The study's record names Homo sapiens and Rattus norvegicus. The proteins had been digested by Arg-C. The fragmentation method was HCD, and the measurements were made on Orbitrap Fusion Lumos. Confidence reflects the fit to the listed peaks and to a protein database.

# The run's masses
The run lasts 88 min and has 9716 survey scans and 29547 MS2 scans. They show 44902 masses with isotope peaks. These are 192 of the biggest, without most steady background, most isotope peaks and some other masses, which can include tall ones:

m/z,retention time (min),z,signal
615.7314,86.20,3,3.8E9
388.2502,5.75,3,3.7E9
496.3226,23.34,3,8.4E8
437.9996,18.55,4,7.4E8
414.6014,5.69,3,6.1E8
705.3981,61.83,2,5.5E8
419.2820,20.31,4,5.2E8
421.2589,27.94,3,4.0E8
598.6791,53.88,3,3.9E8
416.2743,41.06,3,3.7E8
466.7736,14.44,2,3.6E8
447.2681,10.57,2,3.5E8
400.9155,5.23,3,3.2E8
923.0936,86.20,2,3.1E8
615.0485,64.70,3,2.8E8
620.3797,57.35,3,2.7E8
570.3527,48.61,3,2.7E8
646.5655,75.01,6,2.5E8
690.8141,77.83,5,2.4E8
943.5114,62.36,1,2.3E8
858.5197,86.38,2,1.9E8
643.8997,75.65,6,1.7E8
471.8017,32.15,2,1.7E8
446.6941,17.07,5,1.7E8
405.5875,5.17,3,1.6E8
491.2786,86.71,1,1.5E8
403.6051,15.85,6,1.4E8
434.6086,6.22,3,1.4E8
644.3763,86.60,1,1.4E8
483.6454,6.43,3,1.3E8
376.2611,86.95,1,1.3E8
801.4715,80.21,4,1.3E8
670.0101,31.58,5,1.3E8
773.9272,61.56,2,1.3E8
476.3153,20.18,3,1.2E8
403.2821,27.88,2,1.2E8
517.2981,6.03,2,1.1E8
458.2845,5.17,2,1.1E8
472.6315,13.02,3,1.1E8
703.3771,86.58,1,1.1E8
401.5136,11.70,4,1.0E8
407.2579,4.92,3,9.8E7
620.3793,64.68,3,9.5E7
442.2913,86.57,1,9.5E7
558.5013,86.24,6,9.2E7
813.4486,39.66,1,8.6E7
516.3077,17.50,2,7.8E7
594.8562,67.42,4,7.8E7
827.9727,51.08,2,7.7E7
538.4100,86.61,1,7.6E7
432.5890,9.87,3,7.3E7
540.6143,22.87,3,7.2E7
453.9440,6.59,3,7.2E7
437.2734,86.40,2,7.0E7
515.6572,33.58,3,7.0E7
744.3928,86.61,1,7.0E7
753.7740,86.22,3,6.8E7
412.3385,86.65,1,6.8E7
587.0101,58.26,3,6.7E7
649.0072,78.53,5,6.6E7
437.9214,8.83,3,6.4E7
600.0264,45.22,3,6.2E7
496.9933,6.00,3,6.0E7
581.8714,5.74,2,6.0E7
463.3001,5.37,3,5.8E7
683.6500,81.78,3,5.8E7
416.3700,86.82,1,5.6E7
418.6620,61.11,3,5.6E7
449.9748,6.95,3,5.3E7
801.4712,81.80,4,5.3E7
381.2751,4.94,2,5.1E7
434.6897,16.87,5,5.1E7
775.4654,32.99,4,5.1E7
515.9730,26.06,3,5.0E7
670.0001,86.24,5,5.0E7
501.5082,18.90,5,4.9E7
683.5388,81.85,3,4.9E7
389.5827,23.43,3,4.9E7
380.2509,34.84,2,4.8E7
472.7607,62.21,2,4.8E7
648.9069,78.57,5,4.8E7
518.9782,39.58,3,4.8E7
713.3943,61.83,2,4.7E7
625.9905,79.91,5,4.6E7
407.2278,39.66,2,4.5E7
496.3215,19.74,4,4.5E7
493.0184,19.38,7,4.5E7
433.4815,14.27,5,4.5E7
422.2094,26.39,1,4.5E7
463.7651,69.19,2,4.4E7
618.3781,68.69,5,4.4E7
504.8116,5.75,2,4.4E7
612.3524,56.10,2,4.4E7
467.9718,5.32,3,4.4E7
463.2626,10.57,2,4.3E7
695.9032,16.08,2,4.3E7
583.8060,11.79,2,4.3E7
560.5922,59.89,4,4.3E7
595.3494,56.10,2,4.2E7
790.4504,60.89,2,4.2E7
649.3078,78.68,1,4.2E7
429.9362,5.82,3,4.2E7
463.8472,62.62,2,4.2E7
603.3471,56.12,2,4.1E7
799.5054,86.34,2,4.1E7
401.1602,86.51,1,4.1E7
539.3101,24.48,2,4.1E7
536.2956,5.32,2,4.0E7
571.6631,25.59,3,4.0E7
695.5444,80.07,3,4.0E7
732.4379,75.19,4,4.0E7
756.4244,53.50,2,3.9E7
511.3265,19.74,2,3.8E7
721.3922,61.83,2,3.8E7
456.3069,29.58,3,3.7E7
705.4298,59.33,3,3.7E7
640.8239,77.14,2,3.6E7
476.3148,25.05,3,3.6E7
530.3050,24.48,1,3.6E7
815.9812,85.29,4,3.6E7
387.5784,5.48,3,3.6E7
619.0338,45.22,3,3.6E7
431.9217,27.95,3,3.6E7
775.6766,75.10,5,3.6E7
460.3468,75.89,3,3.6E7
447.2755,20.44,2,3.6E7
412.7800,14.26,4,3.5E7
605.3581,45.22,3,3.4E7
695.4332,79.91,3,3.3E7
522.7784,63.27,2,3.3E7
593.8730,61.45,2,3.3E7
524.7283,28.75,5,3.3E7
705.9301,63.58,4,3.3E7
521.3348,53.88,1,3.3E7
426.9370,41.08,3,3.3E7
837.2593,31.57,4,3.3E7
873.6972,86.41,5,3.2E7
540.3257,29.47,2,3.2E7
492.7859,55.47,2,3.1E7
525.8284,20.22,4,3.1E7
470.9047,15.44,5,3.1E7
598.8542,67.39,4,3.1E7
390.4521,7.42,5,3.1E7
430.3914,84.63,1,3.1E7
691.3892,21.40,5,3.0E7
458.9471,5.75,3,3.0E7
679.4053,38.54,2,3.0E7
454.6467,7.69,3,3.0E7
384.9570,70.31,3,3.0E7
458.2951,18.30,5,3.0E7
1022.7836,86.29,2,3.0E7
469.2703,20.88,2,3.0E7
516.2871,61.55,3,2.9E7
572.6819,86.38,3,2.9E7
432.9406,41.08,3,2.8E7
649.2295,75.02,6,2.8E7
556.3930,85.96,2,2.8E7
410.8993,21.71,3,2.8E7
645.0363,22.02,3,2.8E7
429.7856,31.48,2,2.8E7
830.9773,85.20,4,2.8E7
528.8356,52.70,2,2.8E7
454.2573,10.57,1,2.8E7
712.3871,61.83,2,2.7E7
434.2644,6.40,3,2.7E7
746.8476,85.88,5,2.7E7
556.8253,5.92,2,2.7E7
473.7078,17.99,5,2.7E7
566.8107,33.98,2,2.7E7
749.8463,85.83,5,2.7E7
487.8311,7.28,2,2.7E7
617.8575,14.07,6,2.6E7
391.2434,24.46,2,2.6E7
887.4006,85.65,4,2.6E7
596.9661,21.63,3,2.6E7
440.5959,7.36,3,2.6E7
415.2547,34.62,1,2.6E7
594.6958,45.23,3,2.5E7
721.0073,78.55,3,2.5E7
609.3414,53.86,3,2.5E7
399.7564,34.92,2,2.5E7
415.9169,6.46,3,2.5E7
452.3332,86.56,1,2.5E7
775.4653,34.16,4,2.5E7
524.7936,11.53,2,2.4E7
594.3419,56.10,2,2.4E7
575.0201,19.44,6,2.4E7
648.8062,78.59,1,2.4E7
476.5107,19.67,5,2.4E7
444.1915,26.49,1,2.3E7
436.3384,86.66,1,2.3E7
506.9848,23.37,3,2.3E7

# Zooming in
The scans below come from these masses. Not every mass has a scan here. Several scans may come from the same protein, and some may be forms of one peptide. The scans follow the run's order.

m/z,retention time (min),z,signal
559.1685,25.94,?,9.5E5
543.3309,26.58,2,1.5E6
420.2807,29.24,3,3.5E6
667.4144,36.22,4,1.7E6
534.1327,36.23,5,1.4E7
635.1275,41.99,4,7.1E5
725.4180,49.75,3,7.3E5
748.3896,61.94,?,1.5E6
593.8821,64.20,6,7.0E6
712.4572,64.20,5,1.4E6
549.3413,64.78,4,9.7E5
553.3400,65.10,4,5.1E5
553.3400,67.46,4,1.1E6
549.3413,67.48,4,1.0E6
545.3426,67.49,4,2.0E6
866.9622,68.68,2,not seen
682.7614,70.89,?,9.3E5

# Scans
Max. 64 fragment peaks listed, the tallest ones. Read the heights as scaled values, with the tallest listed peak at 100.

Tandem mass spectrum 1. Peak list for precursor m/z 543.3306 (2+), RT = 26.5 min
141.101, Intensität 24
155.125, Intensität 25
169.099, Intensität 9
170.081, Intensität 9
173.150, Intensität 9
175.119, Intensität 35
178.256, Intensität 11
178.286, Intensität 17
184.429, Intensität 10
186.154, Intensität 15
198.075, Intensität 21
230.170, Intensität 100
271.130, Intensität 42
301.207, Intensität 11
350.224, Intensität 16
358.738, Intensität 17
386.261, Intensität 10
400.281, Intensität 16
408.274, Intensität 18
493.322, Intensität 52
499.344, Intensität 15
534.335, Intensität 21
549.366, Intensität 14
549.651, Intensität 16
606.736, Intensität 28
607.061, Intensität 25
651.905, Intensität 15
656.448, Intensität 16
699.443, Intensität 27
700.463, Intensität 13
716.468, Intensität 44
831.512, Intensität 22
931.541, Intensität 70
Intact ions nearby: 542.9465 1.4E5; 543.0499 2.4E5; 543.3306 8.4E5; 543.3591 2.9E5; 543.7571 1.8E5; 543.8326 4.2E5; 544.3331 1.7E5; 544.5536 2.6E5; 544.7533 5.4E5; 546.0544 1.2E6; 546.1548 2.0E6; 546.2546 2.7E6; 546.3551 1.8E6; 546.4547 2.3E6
Leading candidate: no reliable match

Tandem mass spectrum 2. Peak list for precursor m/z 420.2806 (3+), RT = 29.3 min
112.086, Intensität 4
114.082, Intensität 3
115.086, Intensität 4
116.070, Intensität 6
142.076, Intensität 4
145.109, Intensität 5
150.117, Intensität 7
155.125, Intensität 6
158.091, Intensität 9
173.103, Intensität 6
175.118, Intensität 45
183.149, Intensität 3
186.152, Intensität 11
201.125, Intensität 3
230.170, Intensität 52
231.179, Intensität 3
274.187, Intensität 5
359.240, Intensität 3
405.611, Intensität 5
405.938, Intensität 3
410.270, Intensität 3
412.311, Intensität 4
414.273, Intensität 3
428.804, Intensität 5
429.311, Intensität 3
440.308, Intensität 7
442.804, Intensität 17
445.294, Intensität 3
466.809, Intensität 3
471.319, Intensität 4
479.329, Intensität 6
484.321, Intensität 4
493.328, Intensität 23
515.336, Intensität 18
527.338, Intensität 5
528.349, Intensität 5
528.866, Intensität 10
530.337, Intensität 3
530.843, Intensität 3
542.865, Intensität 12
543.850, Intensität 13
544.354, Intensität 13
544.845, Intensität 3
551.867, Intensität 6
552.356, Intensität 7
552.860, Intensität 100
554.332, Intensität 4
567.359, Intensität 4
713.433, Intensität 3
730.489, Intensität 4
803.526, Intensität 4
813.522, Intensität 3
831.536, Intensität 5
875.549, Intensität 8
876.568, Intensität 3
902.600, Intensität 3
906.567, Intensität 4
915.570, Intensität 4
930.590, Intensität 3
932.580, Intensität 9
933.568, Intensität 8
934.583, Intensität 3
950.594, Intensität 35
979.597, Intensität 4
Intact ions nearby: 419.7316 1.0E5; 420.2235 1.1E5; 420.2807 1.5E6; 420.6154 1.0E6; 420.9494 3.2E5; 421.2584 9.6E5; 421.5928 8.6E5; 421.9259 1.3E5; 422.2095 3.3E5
Leading candidate: [+229.1629]-PLSK[+229.1629]TVR 98%
Protein: Small ribosomal subunit protein uS17 (RPS11, P62280, Homo sapiens)
Ion assignments: 112.086 immonium R-NH3, 158.091 y1-NH3, 175.118 y1, 230.170 intact tag, 274.187 y2, 410.270 y5++, 412.311 a2, 414.273 precursor-H2O+++, 440.308 b2, 442.804 b4++, 466.809 y6++, 484.321 b5-H2O++, 493.328 b5++, 527.338 b3, 542.865 b6++, 915.570 y6-NH3

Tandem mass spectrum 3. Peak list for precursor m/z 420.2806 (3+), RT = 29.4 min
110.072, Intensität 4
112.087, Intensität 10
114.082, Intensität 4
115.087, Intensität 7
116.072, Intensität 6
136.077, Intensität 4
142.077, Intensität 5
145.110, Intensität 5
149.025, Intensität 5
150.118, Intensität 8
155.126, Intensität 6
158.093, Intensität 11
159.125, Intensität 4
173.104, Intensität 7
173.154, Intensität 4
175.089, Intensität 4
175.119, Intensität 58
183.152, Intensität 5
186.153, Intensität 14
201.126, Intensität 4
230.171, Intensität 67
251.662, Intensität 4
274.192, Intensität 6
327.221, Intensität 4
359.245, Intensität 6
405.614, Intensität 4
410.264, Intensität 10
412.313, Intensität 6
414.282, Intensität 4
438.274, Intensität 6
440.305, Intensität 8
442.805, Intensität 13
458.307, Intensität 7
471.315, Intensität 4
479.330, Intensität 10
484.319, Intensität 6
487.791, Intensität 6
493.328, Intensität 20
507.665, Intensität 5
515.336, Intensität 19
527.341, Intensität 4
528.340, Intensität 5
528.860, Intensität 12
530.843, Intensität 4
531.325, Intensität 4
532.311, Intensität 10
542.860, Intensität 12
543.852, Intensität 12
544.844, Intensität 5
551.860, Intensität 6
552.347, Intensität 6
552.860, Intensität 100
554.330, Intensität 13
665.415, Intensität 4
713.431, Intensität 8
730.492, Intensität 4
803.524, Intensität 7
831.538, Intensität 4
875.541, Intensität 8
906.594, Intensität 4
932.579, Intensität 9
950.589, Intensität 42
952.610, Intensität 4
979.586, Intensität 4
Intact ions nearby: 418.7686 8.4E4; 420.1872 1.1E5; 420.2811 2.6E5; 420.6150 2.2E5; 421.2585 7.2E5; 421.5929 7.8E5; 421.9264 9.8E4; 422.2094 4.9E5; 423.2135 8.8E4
The same precursor as scan 2 and at about the same time. Shared peaks include scan 2's b2, b3, b4++, b5++, b6++, y1, y2 and y5++.
Leading candidate: [+229.1629]-PLSK[+229.1629]TVR 98%
Protein: Small ribosomal subunit protein uS17 (RPS11, P62280, Homo sapiens)
Ion assignments: 112.087 immonium R-NH3, 158.093 y1-NH3, 175.119 y1, 230.171 intact tag, 274.192 y2, 327.221 b1, 410.264 y5++, 412.313 a2, 414.282 precursor-H2O+++, 440.305 b2, 442.805 b4++, 484.319 b5-H2O++, 493.328 b5++, 527.341 b3, 542.860 b6++

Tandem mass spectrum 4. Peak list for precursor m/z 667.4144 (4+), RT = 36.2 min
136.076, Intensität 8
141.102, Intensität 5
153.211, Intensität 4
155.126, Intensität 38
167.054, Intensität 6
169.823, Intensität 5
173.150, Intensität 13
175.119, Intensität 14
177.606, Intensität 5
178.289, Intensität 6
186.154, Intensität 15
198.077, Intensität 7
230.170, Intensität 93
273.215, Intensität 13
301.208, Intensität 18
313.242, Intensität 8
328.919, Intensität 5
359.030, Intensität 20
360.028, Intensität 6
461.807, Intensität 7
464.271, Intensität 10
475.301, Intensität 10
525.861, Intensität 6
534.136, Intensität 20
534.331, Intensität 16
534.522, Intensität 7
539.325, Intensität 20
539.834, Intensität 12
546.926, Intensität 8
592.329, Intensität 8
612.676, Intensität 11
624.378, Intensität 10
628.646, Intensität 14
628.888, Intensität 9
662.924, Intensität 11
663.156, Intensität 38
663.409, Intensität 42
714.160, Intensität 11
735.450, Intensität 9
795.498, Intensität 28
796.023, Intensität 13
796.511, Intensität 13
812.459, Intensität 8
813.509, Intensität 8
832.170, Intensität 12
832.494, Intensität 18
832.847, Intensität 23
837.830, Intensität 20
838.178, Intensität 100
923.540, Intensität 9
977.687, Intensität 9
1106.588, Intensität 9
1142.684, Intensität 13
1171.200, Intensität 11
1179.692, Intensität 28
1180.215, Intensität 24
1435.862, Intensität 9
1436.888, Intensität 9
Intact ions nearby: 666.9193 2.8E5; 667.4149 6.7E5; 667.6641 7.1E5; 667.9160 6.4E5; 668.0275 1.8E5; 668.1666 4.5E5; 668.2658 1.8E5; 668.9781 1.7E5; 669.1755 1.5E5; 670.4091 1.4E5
Leading candidate: [+229.1629]-AYQK[+229.1629]QPTIFQNK[+229.1629]K[+229.1629]R 99%
Protein: Small ribosomal subunit protein uS17 (RPS11, P62280, Homo sapiens)
Ion assignments: 136.076 immonium Y, 175.119 y1, 230.170 intact tag, 273.215 a1, 301.208 b1, 464.271 b2, 475.301 b4++, 539.325 b5++, 592.329 b3, 663.156 precursor-NH3++++, 663.409 precursor-NH3++++ 13C, 795.498 y9++, 832.494 b10++

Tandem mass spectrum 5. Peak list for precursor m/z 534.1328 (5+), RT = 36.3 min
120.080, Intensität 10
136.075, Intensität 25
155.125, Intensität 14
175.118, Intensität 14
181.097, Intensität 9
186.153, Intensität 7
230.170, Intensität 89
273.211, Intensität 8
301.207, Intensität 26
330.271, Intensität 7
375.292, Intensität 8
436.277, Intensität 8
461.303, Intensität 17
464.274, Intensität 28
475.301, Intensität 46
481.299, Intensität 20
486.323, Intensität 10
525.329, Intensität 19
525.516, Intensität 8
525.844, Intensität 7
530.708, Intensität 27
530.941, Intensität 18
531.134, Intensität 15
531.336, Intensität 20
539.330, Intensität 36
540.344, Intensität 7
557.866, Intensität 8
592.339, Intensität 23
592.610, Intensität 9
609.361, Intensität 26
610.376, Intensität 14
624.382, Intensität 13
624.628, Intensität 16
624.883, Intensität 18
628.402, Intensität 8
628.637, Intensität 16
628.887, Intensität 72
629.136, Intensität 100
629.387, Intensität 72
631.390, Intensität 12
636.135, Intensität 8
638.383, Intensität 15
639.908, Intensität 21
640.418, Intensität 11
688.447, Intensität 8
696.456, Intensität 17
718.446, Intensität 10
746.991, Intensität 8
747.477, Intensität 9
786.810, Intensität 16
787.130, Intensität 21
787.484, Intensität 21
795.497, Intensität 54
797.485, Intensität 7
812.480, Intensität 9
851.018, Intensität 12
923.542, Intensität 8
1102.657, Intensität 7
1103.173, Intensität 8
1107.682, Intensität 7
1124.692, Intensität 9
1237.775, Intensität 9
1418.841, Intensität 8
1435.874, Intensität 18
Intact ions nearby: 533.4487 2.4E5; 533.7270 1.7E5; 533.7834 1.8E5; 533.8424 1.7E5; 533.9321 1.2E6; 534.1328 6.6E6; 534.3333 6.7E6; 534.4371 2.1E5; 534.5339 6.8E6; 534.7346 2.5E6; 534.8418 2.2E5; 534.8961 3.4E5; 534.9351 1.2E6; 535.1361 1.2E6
The same neutral mass as scan 4, at another charge and at about the same time. Recurring here: scan 4's b1, b2, b3, b4++, b5++, y1 and y9++.
Leading candidate: [+229.1629]-AYQK[+229.1629]QPTIFQNK[+229.1629]K[+229.1629]R 99%
Protein: Small ribosomal subunit protein uS17 (RPS11, P62280, Homo sapiens)
Ion assignments: 120.080 immonium F, 136.075 immonium Y, 175.118 y1, 230.170 intact tag, 273.211 a1, 301.207 b1, 436.277 a2, 464.274 b2, 475.301 b4++, 539.330 b5++, 557.866 y5-NH3++, 592.339 b3, 629.387 b7-H2O++, 631.390 y6-NH3++, 638.383 b7++, 639.908 y6++, 696.456 y7++, 746.991 y8++, 795.497 y9++, 851.018 y10-NH3++, 1237.775 b13-H2O++

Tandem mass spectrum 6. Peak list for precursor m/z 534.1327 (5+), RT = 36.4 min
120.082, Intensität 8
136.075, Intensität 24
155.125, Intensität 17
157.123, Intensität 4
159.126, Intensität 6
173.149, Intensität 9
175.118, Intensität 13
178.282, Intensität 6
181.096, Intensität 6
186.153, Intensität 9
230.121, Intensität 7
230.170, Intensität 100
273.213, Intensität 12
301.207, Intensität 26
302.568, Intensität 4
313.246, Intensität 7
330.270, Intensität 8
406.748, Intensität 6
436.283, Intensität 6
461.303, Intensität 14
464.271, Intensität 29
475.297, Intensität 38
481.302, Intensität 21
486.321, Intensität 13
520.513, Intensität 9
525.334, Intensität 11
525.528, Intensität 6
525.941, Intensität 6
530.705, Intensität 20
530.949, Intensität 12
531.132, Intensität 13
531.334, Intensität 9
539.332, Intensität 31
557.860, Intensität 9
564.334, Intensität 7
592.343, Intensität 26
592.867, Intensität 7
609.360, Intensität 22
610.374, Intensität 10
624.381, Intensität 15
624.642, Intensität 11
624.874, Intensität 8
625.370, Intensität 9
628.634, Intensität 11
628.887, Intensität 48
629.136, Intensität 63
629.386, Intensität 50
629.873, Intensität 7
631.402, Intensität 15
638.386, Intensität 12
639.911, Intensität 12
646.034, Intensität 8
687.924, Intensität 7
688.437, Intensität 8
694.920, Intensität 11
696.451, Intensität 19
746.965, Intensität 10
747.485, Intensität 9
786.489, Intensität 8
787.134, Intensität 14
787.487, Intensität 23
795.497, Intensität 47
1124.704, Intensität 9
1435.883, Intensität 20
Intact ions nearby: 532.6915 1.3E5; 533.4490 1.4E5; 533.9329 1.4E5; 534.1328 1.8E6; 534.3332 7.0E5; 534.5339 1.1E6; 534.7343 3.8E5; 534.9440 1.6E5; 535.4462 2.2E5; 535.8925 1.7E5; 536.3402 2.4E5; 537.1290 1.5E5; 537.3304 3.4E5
Same precursor as scan 5 and at about the same time. Shared peaks include scan 5's b2, b4++, b5++, b7++, y1, y6++, y7++ and y9++.
Leading candidate: [+229.1629]-AYQK[+229.1629]QPTIFQNK[+229.1629]K[+229.1629]R 99%
Protein: Small ribosomal subunit protein uS17 (RPS11, P62280, Homo sapiens)
Ion assignments: 120.082 immonium F, 136.075 immonium Y, 175.118 y1, 230.170 intact tag, 273.213 a1, 301.207 b1, 436.283 a2, 464.271 b2, 475.297 b4++, 539.332 b5++, 557.860 y5-NH3++, 564.334 a3, 629.873 b7-NH3++, 631.402 y6-NH3++, 638.386 b7++, 639.911 y6++, 687.924 y7-NH3++, 694.920 b8++, 696.451 y7++, 746.965 y8++, 786.489 y9-H2O++, 795.497 y9++

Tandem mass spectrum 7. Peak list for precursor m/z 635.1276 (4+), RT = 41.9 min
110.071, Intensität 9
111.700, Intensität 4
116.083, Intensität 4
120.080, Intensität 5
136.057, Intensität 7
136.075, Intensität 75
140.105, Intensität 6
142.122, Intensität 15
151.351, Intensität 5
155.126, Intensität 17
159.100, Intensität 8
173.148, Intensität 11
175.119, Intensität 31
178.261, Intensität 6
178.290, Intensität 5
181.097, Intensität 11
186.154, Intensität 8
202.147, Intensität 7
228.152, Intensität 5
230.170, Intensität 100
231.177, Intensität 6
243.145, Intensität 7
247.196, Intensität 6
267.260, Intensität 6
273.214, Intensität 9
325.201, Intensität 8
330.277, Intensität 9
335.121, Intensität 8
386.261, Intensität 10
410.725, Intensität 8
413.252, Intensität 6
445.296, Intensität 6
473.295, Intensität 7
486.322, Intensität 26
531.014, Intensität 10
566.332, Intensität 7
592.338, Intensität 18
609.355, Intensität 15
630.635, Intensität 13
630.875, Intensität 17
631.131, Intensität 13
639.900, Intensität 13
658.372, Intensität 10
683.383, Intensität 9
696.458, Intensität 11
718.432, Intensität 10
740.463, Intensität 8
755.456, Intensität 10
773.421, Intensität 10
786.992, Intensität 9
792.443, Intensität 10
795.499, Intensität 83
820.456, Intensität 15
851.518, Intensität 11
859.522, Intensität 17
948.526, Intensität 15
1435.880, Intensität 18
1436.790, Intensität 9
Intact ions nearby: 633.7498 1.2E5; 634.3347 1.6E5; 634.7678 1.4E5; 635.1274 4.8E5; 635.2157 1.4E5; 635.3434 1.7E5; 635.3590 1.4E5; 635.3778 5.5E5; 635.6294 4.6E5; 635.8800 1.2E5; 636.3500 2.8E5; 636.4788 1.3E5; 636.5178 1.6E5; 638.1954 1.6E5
Leading candidate: [+229.1629]-AYQK[+100.0160]QPTIFQNK[+229.1629]K[+229.1629]R 40%
Protein: Small ribosomal subunit protein uS17 (RPS11, P62280, Homo sapiens), if the peptide is right
Ion assignments: 120.080 immonium F, 136.075 immonium Y, 175.119 y1, 230.170 intact tag, 273.214 a1, 410.725 b4++, 592.338 b3, 630.635 precursor-H2O++++, 630.875 precursor-NH3++++, 631.131 precursor-NH3++++ 13C, 639.900 y6++, 696.458 y7++, 786.992 y9-NH3++, 792.443 a4, 795.499 y9++, 820.456 b4, 859.522 y10++

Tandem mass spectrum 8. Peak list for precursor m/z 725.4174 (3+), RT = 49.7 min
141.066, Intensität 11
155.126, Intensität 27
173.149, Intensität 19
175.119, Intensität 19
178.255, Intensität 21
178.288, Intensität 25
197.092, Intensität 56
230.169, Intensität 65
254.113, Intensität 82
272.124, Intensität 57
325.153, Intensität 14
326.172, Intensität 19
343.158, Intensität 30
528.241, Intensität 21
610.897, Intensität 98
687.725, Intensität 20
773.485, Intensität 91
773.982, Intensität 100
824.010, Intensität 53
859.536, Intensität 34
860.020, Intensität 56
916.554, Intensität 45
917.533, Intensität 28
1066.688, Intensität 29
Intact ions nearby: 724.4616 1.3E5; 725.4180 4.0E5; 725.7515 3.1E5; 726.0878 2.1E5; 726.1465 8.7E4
Leading candidate: [+42.0106]-ATGANATPLDFPSK[+229.1629]K[+229.1629]R 90%
Protein: Splicing factor 1 (SF1, Q15637, Homo sapiens)
Ion assignments: 175.119 y1, 197.092 b2-H2O, 230.169 intact tag, 254.113 b3-H2O, 272.124 b3, 325.153 b4-H2O, 326.172 PLD internal, 343.158 b4, 528.241 b6, 610.897 y6++, 773.485 y9++, 773.982 y9++ 13C, 824.010 y10++, 859.536 y11++, 916.554 y12++

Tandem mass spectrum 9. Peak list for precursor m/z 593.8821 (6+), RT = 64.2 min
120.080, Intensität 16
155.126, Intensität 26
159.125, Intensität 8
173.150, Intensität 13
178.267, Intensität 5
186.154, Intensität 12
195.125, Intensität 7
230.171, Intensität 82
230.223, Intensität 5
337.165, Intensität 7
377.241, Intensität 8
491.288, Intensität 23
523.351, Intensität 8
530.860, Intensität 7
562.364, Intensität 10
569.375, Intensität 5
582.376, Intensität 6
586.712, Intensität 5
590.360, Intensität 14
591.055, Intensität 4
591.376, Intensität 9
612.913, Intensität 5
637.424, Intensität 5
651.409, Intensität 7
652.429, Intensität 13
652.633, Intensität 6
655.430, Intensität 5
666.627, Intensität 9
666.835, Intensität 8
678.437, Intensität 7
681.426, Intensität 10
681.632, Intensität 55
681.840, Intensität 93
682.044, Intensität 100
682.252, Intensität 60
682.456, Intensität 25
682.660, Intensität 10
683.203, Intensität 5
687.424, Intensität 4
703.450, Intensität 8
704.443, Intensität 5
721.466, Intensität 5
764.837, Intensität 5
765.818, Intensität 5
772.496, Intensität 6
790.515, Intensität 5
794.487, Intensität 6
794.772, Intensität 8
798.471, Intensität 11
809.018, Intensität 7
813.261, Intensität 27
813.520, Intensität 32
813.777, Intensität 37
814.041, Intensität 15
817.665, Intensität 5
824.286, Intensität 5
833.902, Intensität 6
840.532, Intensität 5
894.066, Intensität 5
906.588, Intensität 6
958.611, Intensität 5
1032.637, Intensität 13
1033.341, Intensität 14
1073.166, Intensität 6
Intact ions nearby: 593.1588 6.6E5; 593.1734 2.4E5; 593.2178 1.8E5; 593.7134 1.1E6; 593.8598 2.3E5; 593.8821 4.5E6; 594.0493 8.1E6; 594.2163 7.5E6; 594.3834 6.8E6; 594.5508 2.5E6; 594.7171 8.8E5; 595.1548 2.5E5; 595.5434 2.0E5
Leading candidate: [+229.1629]-FNVLK[+229.1629]VTK[+229.1629]AAGTK[+229.1629]K[+229.1629]QFQK[+229.1629]F 90%
Protein: Small ribosomal subunit protein uS17 (RPS11, P62280, Homo sapiens)
Ion assignments: 120.080 immonium F, 230.171 intact tag, 377.241 b1, 491.288 b2, 523.351 y2, 530.860 b5++, 562.364 a3, 590.360 b3, 591.055 precursor-NH3^6, 651.409 y3, 703.450 b4, 798.471 y4

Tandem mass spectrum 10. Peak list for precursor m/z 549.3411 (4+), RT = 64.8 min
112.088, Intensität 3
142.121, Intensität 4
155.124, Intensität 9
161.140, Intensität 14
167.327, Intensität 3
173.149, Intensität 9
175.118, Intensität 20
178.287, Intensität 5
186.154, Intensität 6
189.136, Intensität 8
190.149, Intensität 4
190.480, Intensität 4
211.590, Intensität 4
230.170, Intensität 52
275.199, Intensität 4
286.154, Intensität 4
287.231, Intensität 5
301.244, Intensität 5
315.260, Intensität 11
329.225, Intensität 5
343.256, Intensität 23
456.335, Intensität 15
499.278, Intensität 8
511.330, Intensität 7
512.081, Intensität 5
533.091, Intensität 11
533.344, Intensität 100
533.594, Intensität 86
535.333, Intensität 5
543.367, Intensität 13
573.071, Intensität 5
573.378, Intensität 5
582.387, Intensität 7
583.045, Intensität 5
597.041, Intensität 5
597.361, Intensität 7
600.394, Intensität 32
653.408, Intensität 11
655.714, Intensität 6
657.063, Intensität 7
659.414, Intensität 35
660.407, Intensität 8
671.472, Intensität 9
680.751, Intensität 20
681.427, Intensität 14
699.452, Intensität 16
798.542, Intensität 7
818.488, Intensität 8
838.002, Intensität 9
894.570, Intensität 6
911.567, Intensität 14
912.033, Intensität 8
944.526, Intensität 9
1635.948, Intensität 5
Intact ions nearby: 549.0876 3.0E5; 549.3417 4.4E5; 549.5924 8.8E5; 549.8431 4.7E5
Leading candidate: [+229.1629]-ILSGVVTK[+229.1629]M[+15.9949]K[+229.1629]MQR 60%; [+229.1629]-ILSGVVTK[+229.1629]MK[+229.1629]M[+15.9949]QR 40%
The site of the modification is ambiguous.
Protein: Small ribosomal subunit protein uS17 (RPS11, P62280, Homo sapiens)
Ion assignments under the best match: 112.088 immonium R-NH3, 175.118 y1, 230.170 intact tag, 286.154 y2-NH3, 315.260 a1, 343.256 b1, 456.335 b2, 543.367 b3, 582.387 b4-H2O, 600.394 b4, 699.452 b5, 798.542 b6

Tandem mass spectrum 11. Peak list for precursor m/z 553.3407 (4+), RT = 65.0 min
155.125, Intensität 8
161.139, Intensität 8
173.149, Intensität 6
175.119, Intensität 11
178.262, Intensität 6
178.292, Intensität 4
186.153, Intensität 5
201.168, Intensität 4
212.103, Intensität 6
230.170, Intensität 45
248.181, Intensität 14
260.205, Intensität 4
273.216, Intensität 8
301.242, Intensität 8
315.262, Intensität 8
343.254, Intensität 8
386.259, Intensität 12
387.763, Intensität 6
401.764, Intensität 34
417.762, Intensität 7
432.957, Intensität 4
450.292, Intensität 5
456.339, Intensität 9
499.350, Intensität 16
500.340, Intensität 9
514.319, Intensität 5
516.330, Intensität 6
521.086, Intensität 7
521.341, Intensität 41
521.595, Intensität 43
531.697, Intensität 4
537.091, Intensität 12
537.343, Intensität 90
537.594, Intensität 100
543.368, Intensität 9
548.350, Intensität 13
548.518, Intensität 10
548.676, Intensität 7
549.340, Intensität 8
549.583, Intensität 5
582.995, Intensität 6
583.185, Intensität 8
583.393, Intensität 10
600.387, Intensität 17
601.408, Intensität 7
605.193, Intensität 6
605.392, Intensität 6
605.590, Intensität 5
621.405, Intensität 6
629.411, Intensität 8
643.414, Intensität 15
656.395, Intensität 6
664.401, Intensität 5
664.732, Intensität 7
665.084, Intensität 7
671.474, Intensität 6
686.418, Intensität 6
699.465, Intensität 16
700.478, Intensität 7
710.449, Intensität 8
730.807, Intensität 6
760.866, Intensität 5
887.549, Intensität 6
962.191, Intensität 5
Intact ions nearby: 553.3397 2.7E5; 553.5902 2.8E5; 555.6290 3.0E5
Leading candidate: [+229.1629]-ILSGVVTK[+229.1629]M[+15.9949]K[+229.1629]M[+15.9949]QR 90%
Protein: Small ribosomal subunit protein uS17 (RPS11, P62280, Homo sapiens)
Ion assignments: 175.119 y1, 230.170 intact tag, 315.262 a1, 343.254 b1, 456.339 b2, 537.343 precursor-CH4SO++++, 537.594 precursor-CH4SO++++ 13C, 543.368 b3, 600.387 b4, 656.395 y6++, 699.465 b5

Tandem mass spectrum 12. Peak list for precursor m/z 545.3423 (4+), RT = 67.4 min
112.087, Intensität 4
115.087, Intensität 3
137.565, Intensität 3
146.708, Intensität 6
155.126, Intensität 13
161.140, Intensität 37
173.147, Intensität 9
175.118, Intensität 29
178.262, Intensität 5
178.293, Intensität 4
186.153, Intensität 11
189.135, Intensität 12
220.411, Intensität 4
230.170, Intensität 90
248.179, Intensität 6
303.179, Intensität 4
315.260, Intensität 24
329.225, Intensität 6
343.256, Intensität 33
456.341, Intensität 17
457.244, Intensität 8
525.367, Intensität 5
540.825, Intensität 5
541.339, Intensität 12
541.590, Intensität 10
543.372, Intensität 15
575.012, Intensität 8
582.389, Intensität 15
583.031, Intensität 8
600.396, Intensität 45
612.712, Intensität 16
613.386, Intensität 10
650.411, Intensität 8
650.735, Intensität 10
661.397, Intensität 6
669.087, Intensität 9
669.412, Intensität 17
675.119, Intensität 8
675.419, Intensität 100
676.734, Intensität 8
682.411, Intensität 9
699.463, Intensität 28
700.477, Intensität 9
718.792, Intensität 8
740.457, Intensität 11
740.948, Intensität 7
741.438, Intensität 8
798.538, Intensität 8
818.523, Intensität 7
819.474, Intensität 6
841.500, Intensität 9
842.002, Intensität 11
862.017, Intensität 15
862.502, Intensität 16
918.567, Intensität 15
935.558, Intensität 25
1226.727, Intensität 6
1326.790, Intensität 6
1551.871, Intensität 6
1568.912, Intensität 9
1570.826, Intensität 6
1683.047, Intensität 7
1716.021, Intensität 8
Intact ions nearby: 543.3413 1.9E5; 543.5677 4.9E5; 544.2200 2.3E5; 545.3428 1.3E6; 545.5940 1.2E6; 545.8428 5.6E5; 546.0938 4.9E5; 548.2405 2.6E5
Compared with scan 11, the neutral mass is about 31.99 Da lighter. Recurring here: scan 11's b1, b2, b3, b4, b5 and y1.
Leading candidate: [+229.1629]-ILSGVVTK[+229.1629]MK[+229.1629]MQR 99%
Protein: Small ribosomal subunit protein uS17 (RPS11, P62280, Homo sapiens)
Ion assignments: 112.087 immonium R-NH3, 175.118 y1, 230.170 intact tag, 303.179 y2, 315.260 a1, 343.256 b1, 456.341 b2, 525.367 b3-H2O, 543.372 b3, 575.012 y11+++, 582.389 b10+++, 600.396 b4, 612.712 y12+++, 682.411 y7-NH3++, 699.463 b5, 740.457 y8++, 798.538 b6, 862.017 y11++, 918.567 y12++

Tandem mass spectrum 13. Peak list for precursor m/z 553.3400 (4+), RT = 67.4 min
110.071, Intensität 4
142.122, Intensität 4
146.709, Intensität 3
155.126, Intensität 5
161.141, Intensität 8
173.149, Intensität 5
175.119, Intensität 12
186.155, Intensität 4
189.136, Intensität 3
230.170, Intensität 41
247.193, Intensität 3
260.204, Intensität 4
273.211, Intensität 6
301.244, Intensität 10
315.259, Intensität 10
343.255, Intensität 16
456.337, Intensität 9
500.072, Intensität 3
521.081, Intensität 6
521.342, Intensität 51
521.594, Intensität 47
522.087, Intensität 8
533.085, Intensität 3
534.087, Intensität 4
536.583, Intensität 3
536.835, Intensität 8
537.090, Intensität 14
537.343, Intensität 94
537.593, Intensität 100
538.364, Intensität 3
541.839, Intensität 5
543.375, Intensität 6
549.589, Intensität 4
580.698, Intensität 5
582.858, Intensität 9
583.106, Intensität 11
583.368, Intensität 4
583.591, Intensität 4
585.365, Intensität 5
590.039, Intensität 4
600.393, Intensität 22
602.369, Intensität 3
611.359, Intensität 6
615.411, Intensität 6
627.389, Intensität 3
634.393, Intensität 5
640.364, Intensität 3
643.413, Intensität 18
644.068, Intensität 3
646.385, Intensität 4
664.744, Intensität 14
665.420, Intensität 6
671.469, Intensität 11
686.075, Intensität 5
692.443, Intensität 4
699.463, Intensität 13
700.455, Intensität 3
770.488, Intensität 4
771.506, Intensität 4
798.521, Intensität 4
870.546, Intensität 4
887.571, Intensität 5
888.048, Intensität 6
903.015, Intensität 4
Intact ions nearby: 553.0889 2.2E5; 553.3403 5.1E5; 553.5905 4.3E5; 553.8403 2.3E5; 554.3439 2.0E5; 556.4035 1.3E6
Same precursor as scan 11, but 2 min later. The peaks in common include that scan's b1, b2, b3, b4, b5 and y1.
Leading candidate: [+229.1629]-ILSGVVTK[+229.1629]M[+15.9949]K[+229.1629]M[+15.9949]QR 90%
Protein: Small ribosomal subunit protein uS17 (RPS11, P62280, Homo sapiens)
Ion assignments: 175.119 y1, 230.170 intact tag, 315.259 a1, 343.255 b1, 456.337 b2, 537.343 precursor-CH4SO++++, 537.593 precursor-CH4SO++++ 13C, 543.375 b3, 600.393 b4, 671.469 a5, 699.463 b5, 798.521 b6

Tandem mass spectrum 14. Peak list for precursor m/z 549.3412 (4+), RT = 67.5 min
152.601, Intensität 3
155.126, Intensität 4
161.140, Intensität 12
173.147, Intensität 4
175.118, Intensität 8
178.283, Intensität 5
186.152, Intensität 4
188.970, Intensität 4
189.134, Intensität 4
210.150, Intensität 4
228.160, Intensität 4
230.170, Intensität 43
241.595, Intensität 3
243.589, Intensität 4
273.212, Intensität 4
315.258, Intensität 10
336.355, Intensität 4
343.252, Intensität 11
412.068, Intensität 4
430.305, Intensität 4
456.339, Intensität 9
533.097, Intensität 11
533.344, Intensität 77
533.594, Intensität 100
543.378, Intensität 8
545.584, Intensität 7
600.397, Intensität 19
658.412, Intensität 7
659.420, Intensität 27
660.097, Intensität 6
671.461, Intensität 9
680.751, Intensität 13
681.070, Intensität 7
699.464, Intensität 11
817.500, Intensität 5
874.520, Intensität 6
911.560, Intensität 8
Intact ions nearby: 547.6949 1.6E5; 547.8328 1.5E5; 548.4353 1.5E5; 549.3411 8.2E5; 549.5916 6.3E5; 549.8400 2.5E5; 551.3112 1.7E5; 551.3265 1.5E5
Compared with scan 13, this peptide measures about 16.00 Da lighter. The peaks in common include that scan's b1, b2, b3, b4, b5 and y1.
Leading candidate: [+229.1629]-ILSGVVTK[+229.1629]MK[+229.1629]M[+15.9949]QR 50%; [+229.1629]-ILSGVVTK[+229.1629]M[+15.9949]K[+229.1629]MQR 45%
The site of the modification is ambiguous.
Protein: Small ribosomal subunit protein uS17 (RPS11, P62280, Homo sapiens)
Ion assignments under the best match: 175.118 y1, 230.170 intact tag, 315.258 a1, 343.252 b1, 456.339 b2, 533.344 precursor-CH4SO++++, 533.594 precursor-CH4SO++++ 13C, 543.378 b3, 600.397 b4, 699.464 b5, 817.500 y10-H2O++, 874.520 y5-CH4SO

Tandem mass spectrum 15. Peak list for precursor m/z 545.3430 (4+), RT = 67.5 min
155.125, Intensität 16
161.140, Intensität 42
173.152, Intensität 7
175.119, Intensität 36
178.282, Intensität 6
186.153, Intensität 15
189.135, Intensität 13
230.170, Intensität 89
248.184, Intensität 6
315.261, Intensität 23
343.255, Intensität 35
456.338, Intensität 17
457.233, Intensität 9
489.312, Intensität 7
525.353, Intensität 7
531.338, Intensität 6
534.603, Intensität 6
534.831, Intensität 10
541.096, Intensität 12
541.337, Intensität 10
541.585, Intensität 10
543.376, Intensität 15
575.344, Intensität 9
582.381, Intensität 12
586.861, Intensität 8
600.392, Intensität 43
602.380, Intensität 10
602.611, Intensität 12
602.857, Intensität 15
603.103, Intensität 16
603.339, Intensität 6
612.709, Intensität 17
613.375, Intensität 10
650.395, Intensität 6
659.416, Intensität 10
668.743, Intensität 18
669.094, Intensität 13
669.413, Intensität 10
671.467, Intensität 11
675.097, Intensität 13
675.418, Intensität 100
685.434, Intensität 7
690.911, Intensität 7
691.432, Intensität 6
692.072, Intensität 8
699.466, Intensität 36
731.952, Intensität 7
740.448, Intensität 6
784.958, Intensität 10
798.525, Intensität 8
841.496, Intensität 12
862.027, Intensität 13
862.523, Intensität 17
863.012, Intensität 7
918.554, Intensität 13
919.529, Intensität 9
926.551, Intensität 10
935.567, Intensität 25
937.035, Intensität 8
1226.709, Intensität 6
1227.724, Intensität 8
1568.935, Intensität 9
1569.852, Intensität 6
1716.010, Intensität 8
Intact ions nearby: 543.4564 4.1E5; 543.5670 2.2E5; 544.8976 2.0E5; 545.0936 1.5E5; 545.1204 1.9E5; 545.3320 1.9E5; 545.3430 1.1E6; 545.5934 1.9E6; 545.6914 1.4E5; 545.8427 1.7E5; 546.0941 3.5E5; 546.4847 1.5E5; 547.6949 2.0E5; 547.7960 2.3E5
Same precursor as scan 12 and at about the same time. Recurring here: scan 12's b4, b5, b6, b10+++, y1, y8++, y12++ and y12+++.
Leading candidate: [+229.1629]-ILSGVVTK[+229.1629]MK[+229.1629]MQR 99%
Protein: Small ribosomal subunit protein uS17 (RPS11, P62280, Homo sapiens)
Ion assignments: 175.119 y1, 230.170 intact tag, 315.261 a1, 343.255 b1, 456.338 b2, 525.353 b3-H2O, 543.376 b3, 582.381 b10+++, 600.392 b4, 612.709 y12+++, 668.743 b12+++, 671.467 a5, 685.434 b9-H2O++, 690.911 y7++, 699.466 b5, 740.448 y8++, 798.525 b6, 918.554 y12++

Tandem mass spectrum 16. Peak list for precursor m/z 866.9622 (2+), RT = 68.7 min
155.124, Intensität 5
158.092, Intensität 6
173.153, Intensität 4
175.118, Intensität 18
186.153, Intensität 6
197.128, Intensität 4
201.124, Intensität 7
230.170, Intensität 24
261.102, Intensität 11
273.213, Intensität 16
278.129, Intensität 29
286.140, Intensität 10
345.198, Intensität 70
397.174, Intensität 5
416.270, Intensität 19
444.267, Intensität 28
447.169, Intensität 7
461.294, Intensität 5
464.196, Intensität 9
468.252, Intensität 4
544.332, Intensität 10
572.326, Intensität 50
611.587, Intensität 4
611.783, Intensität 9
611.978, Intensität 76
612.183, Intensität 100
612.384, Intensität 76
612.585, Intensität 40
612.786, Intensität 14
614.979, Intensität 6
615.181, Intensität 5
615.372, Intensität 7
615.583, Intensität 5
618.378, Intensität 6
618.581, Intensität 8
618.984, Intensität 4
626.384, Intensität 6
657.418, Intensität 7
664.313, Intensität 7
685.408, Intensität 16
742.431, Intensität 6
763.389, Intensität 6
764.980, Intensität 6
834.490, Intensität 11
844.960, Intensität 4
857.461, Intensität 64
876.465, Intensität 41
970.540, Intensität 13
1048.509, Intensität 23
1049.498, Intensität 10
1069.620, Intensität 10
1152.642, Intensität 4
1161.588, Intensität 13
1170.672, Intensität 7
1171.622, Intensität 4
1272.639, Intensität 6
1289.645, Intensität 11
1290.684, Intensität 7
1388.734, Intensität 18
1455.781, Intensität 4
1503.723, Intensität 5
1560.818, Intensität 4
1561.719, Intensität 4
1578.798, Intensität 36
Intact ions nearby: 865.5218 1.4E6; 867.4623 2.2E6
Leading candidate: [+229.1629]-DVQIGDIVTVGECR 90%
Protein: Small ribosomal subunit protein uS17 (RPS11, P62280, Homo sapiens)
Ion assignments: 158.092 y1-NH3, 175.118 y1, 201.124 VT internal, 230.170 intact tag, 261.102 y2-NH3, 278.129 y2, 286.140 IGD internal, 345.198 b1, 416.270 a2, 444.267 b2, 447.169 y4-NH3, 464.196 y4, 544.332 a3, 572.326 b3, 657.418 a4, 664.313 y6, 685.408 b4, 742.431 b5, 763.389 y7, 857.461 b6, 876.465 y8, 970.540 b7, 1048.509 y10, 1069.620 b8, 1152.642 b9-H2O, 1161.588 y11, 1170.672 b9, 1272.639 y12-NH3, 1289.645 y12, 1388.734 y13, 1455.781 b12

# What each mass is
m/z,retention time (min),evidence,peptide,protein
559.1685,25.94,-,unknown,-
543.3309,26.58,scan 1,unknown,-
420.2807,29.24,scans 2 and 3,[+229.1629]-PLSK[+229.1629]TVR,RPS11
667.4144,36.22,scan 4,[+229.1629]-AYQK[+229.1629]QPTIFQNK[+229.1629]K[+229.1629]R,RPS11
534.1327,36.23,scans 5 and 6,[+229.1629]-AYQK[+229.1629]QPTIFQNK[+229.1629]K[+229.1629]R,RPS11
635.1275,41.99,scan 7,[+229.1629]-AYQK[+100.0160]QPTIFQNK[+229.1629]K[+229.1629]R (only a guess),"RPS11, if the peptide is right"
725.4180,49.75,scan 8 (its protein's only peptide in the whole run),[+42.0106]-ATGANATPLDFPSK[+229.1629]K[+229.1629]R,SF1 (rests on one peptide)
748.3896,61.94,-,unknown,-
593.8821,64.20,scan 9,[+229.1629]-FNVLK[+229.1629]VTK[+229.1629]AAGTK[+229.1629]K[+229.1629]QFQK[+229.1629]F,RPS11
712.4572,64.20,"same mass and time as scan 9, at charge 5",[+229.1629]-FNVLK[+229.1629]VTK[+229.1629]AAGTK[+229.1629]K[+229.1629]QFQK[+229.1629]F,RPS11
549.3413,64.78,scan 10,[+229.1629]-ILSGVVTK[+229.1629]M[+15.9949]K[+229.1629]MQR (site uncertain),RPS11
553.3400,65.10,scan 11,[+229.1629]-ILSGVVTK[+229.1629]M[+15.9949]K[+229.1629]M[+15.9949]QR,RPS11
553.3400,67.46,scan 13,[+229.1629]-ILSGVVTK[+229.1629]M[+15.9949]K[+229.1629]M[+15.9949]QR,RPS11
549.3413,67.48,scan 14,[+229.1629]-ILSGVVTK[+229.1629]MK[+229.1629]M[+15.9949]QR (site uncertain),RPS11
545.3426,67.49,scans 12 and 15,[+229.1629]-ILSGVVTK[+229.1629]MK[+229.1629]MQR,RPS11
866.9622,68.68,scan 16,[+229.1629]-DVQIGDIVTVGECR,RPS11
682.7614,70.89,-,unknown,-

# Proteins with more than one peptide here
- Scans 2, 3, 4, 5, 6, 9, 10, 11, 12, 13, 14, 15 and 16: 5 peptides of Small ribosomal subunit protein uS17 (RPS11, P62280, Homo sapiens). These scans cover residues 9-22, 72-84 and 119-158 of its 158 residues. Scan 7 may belong here too.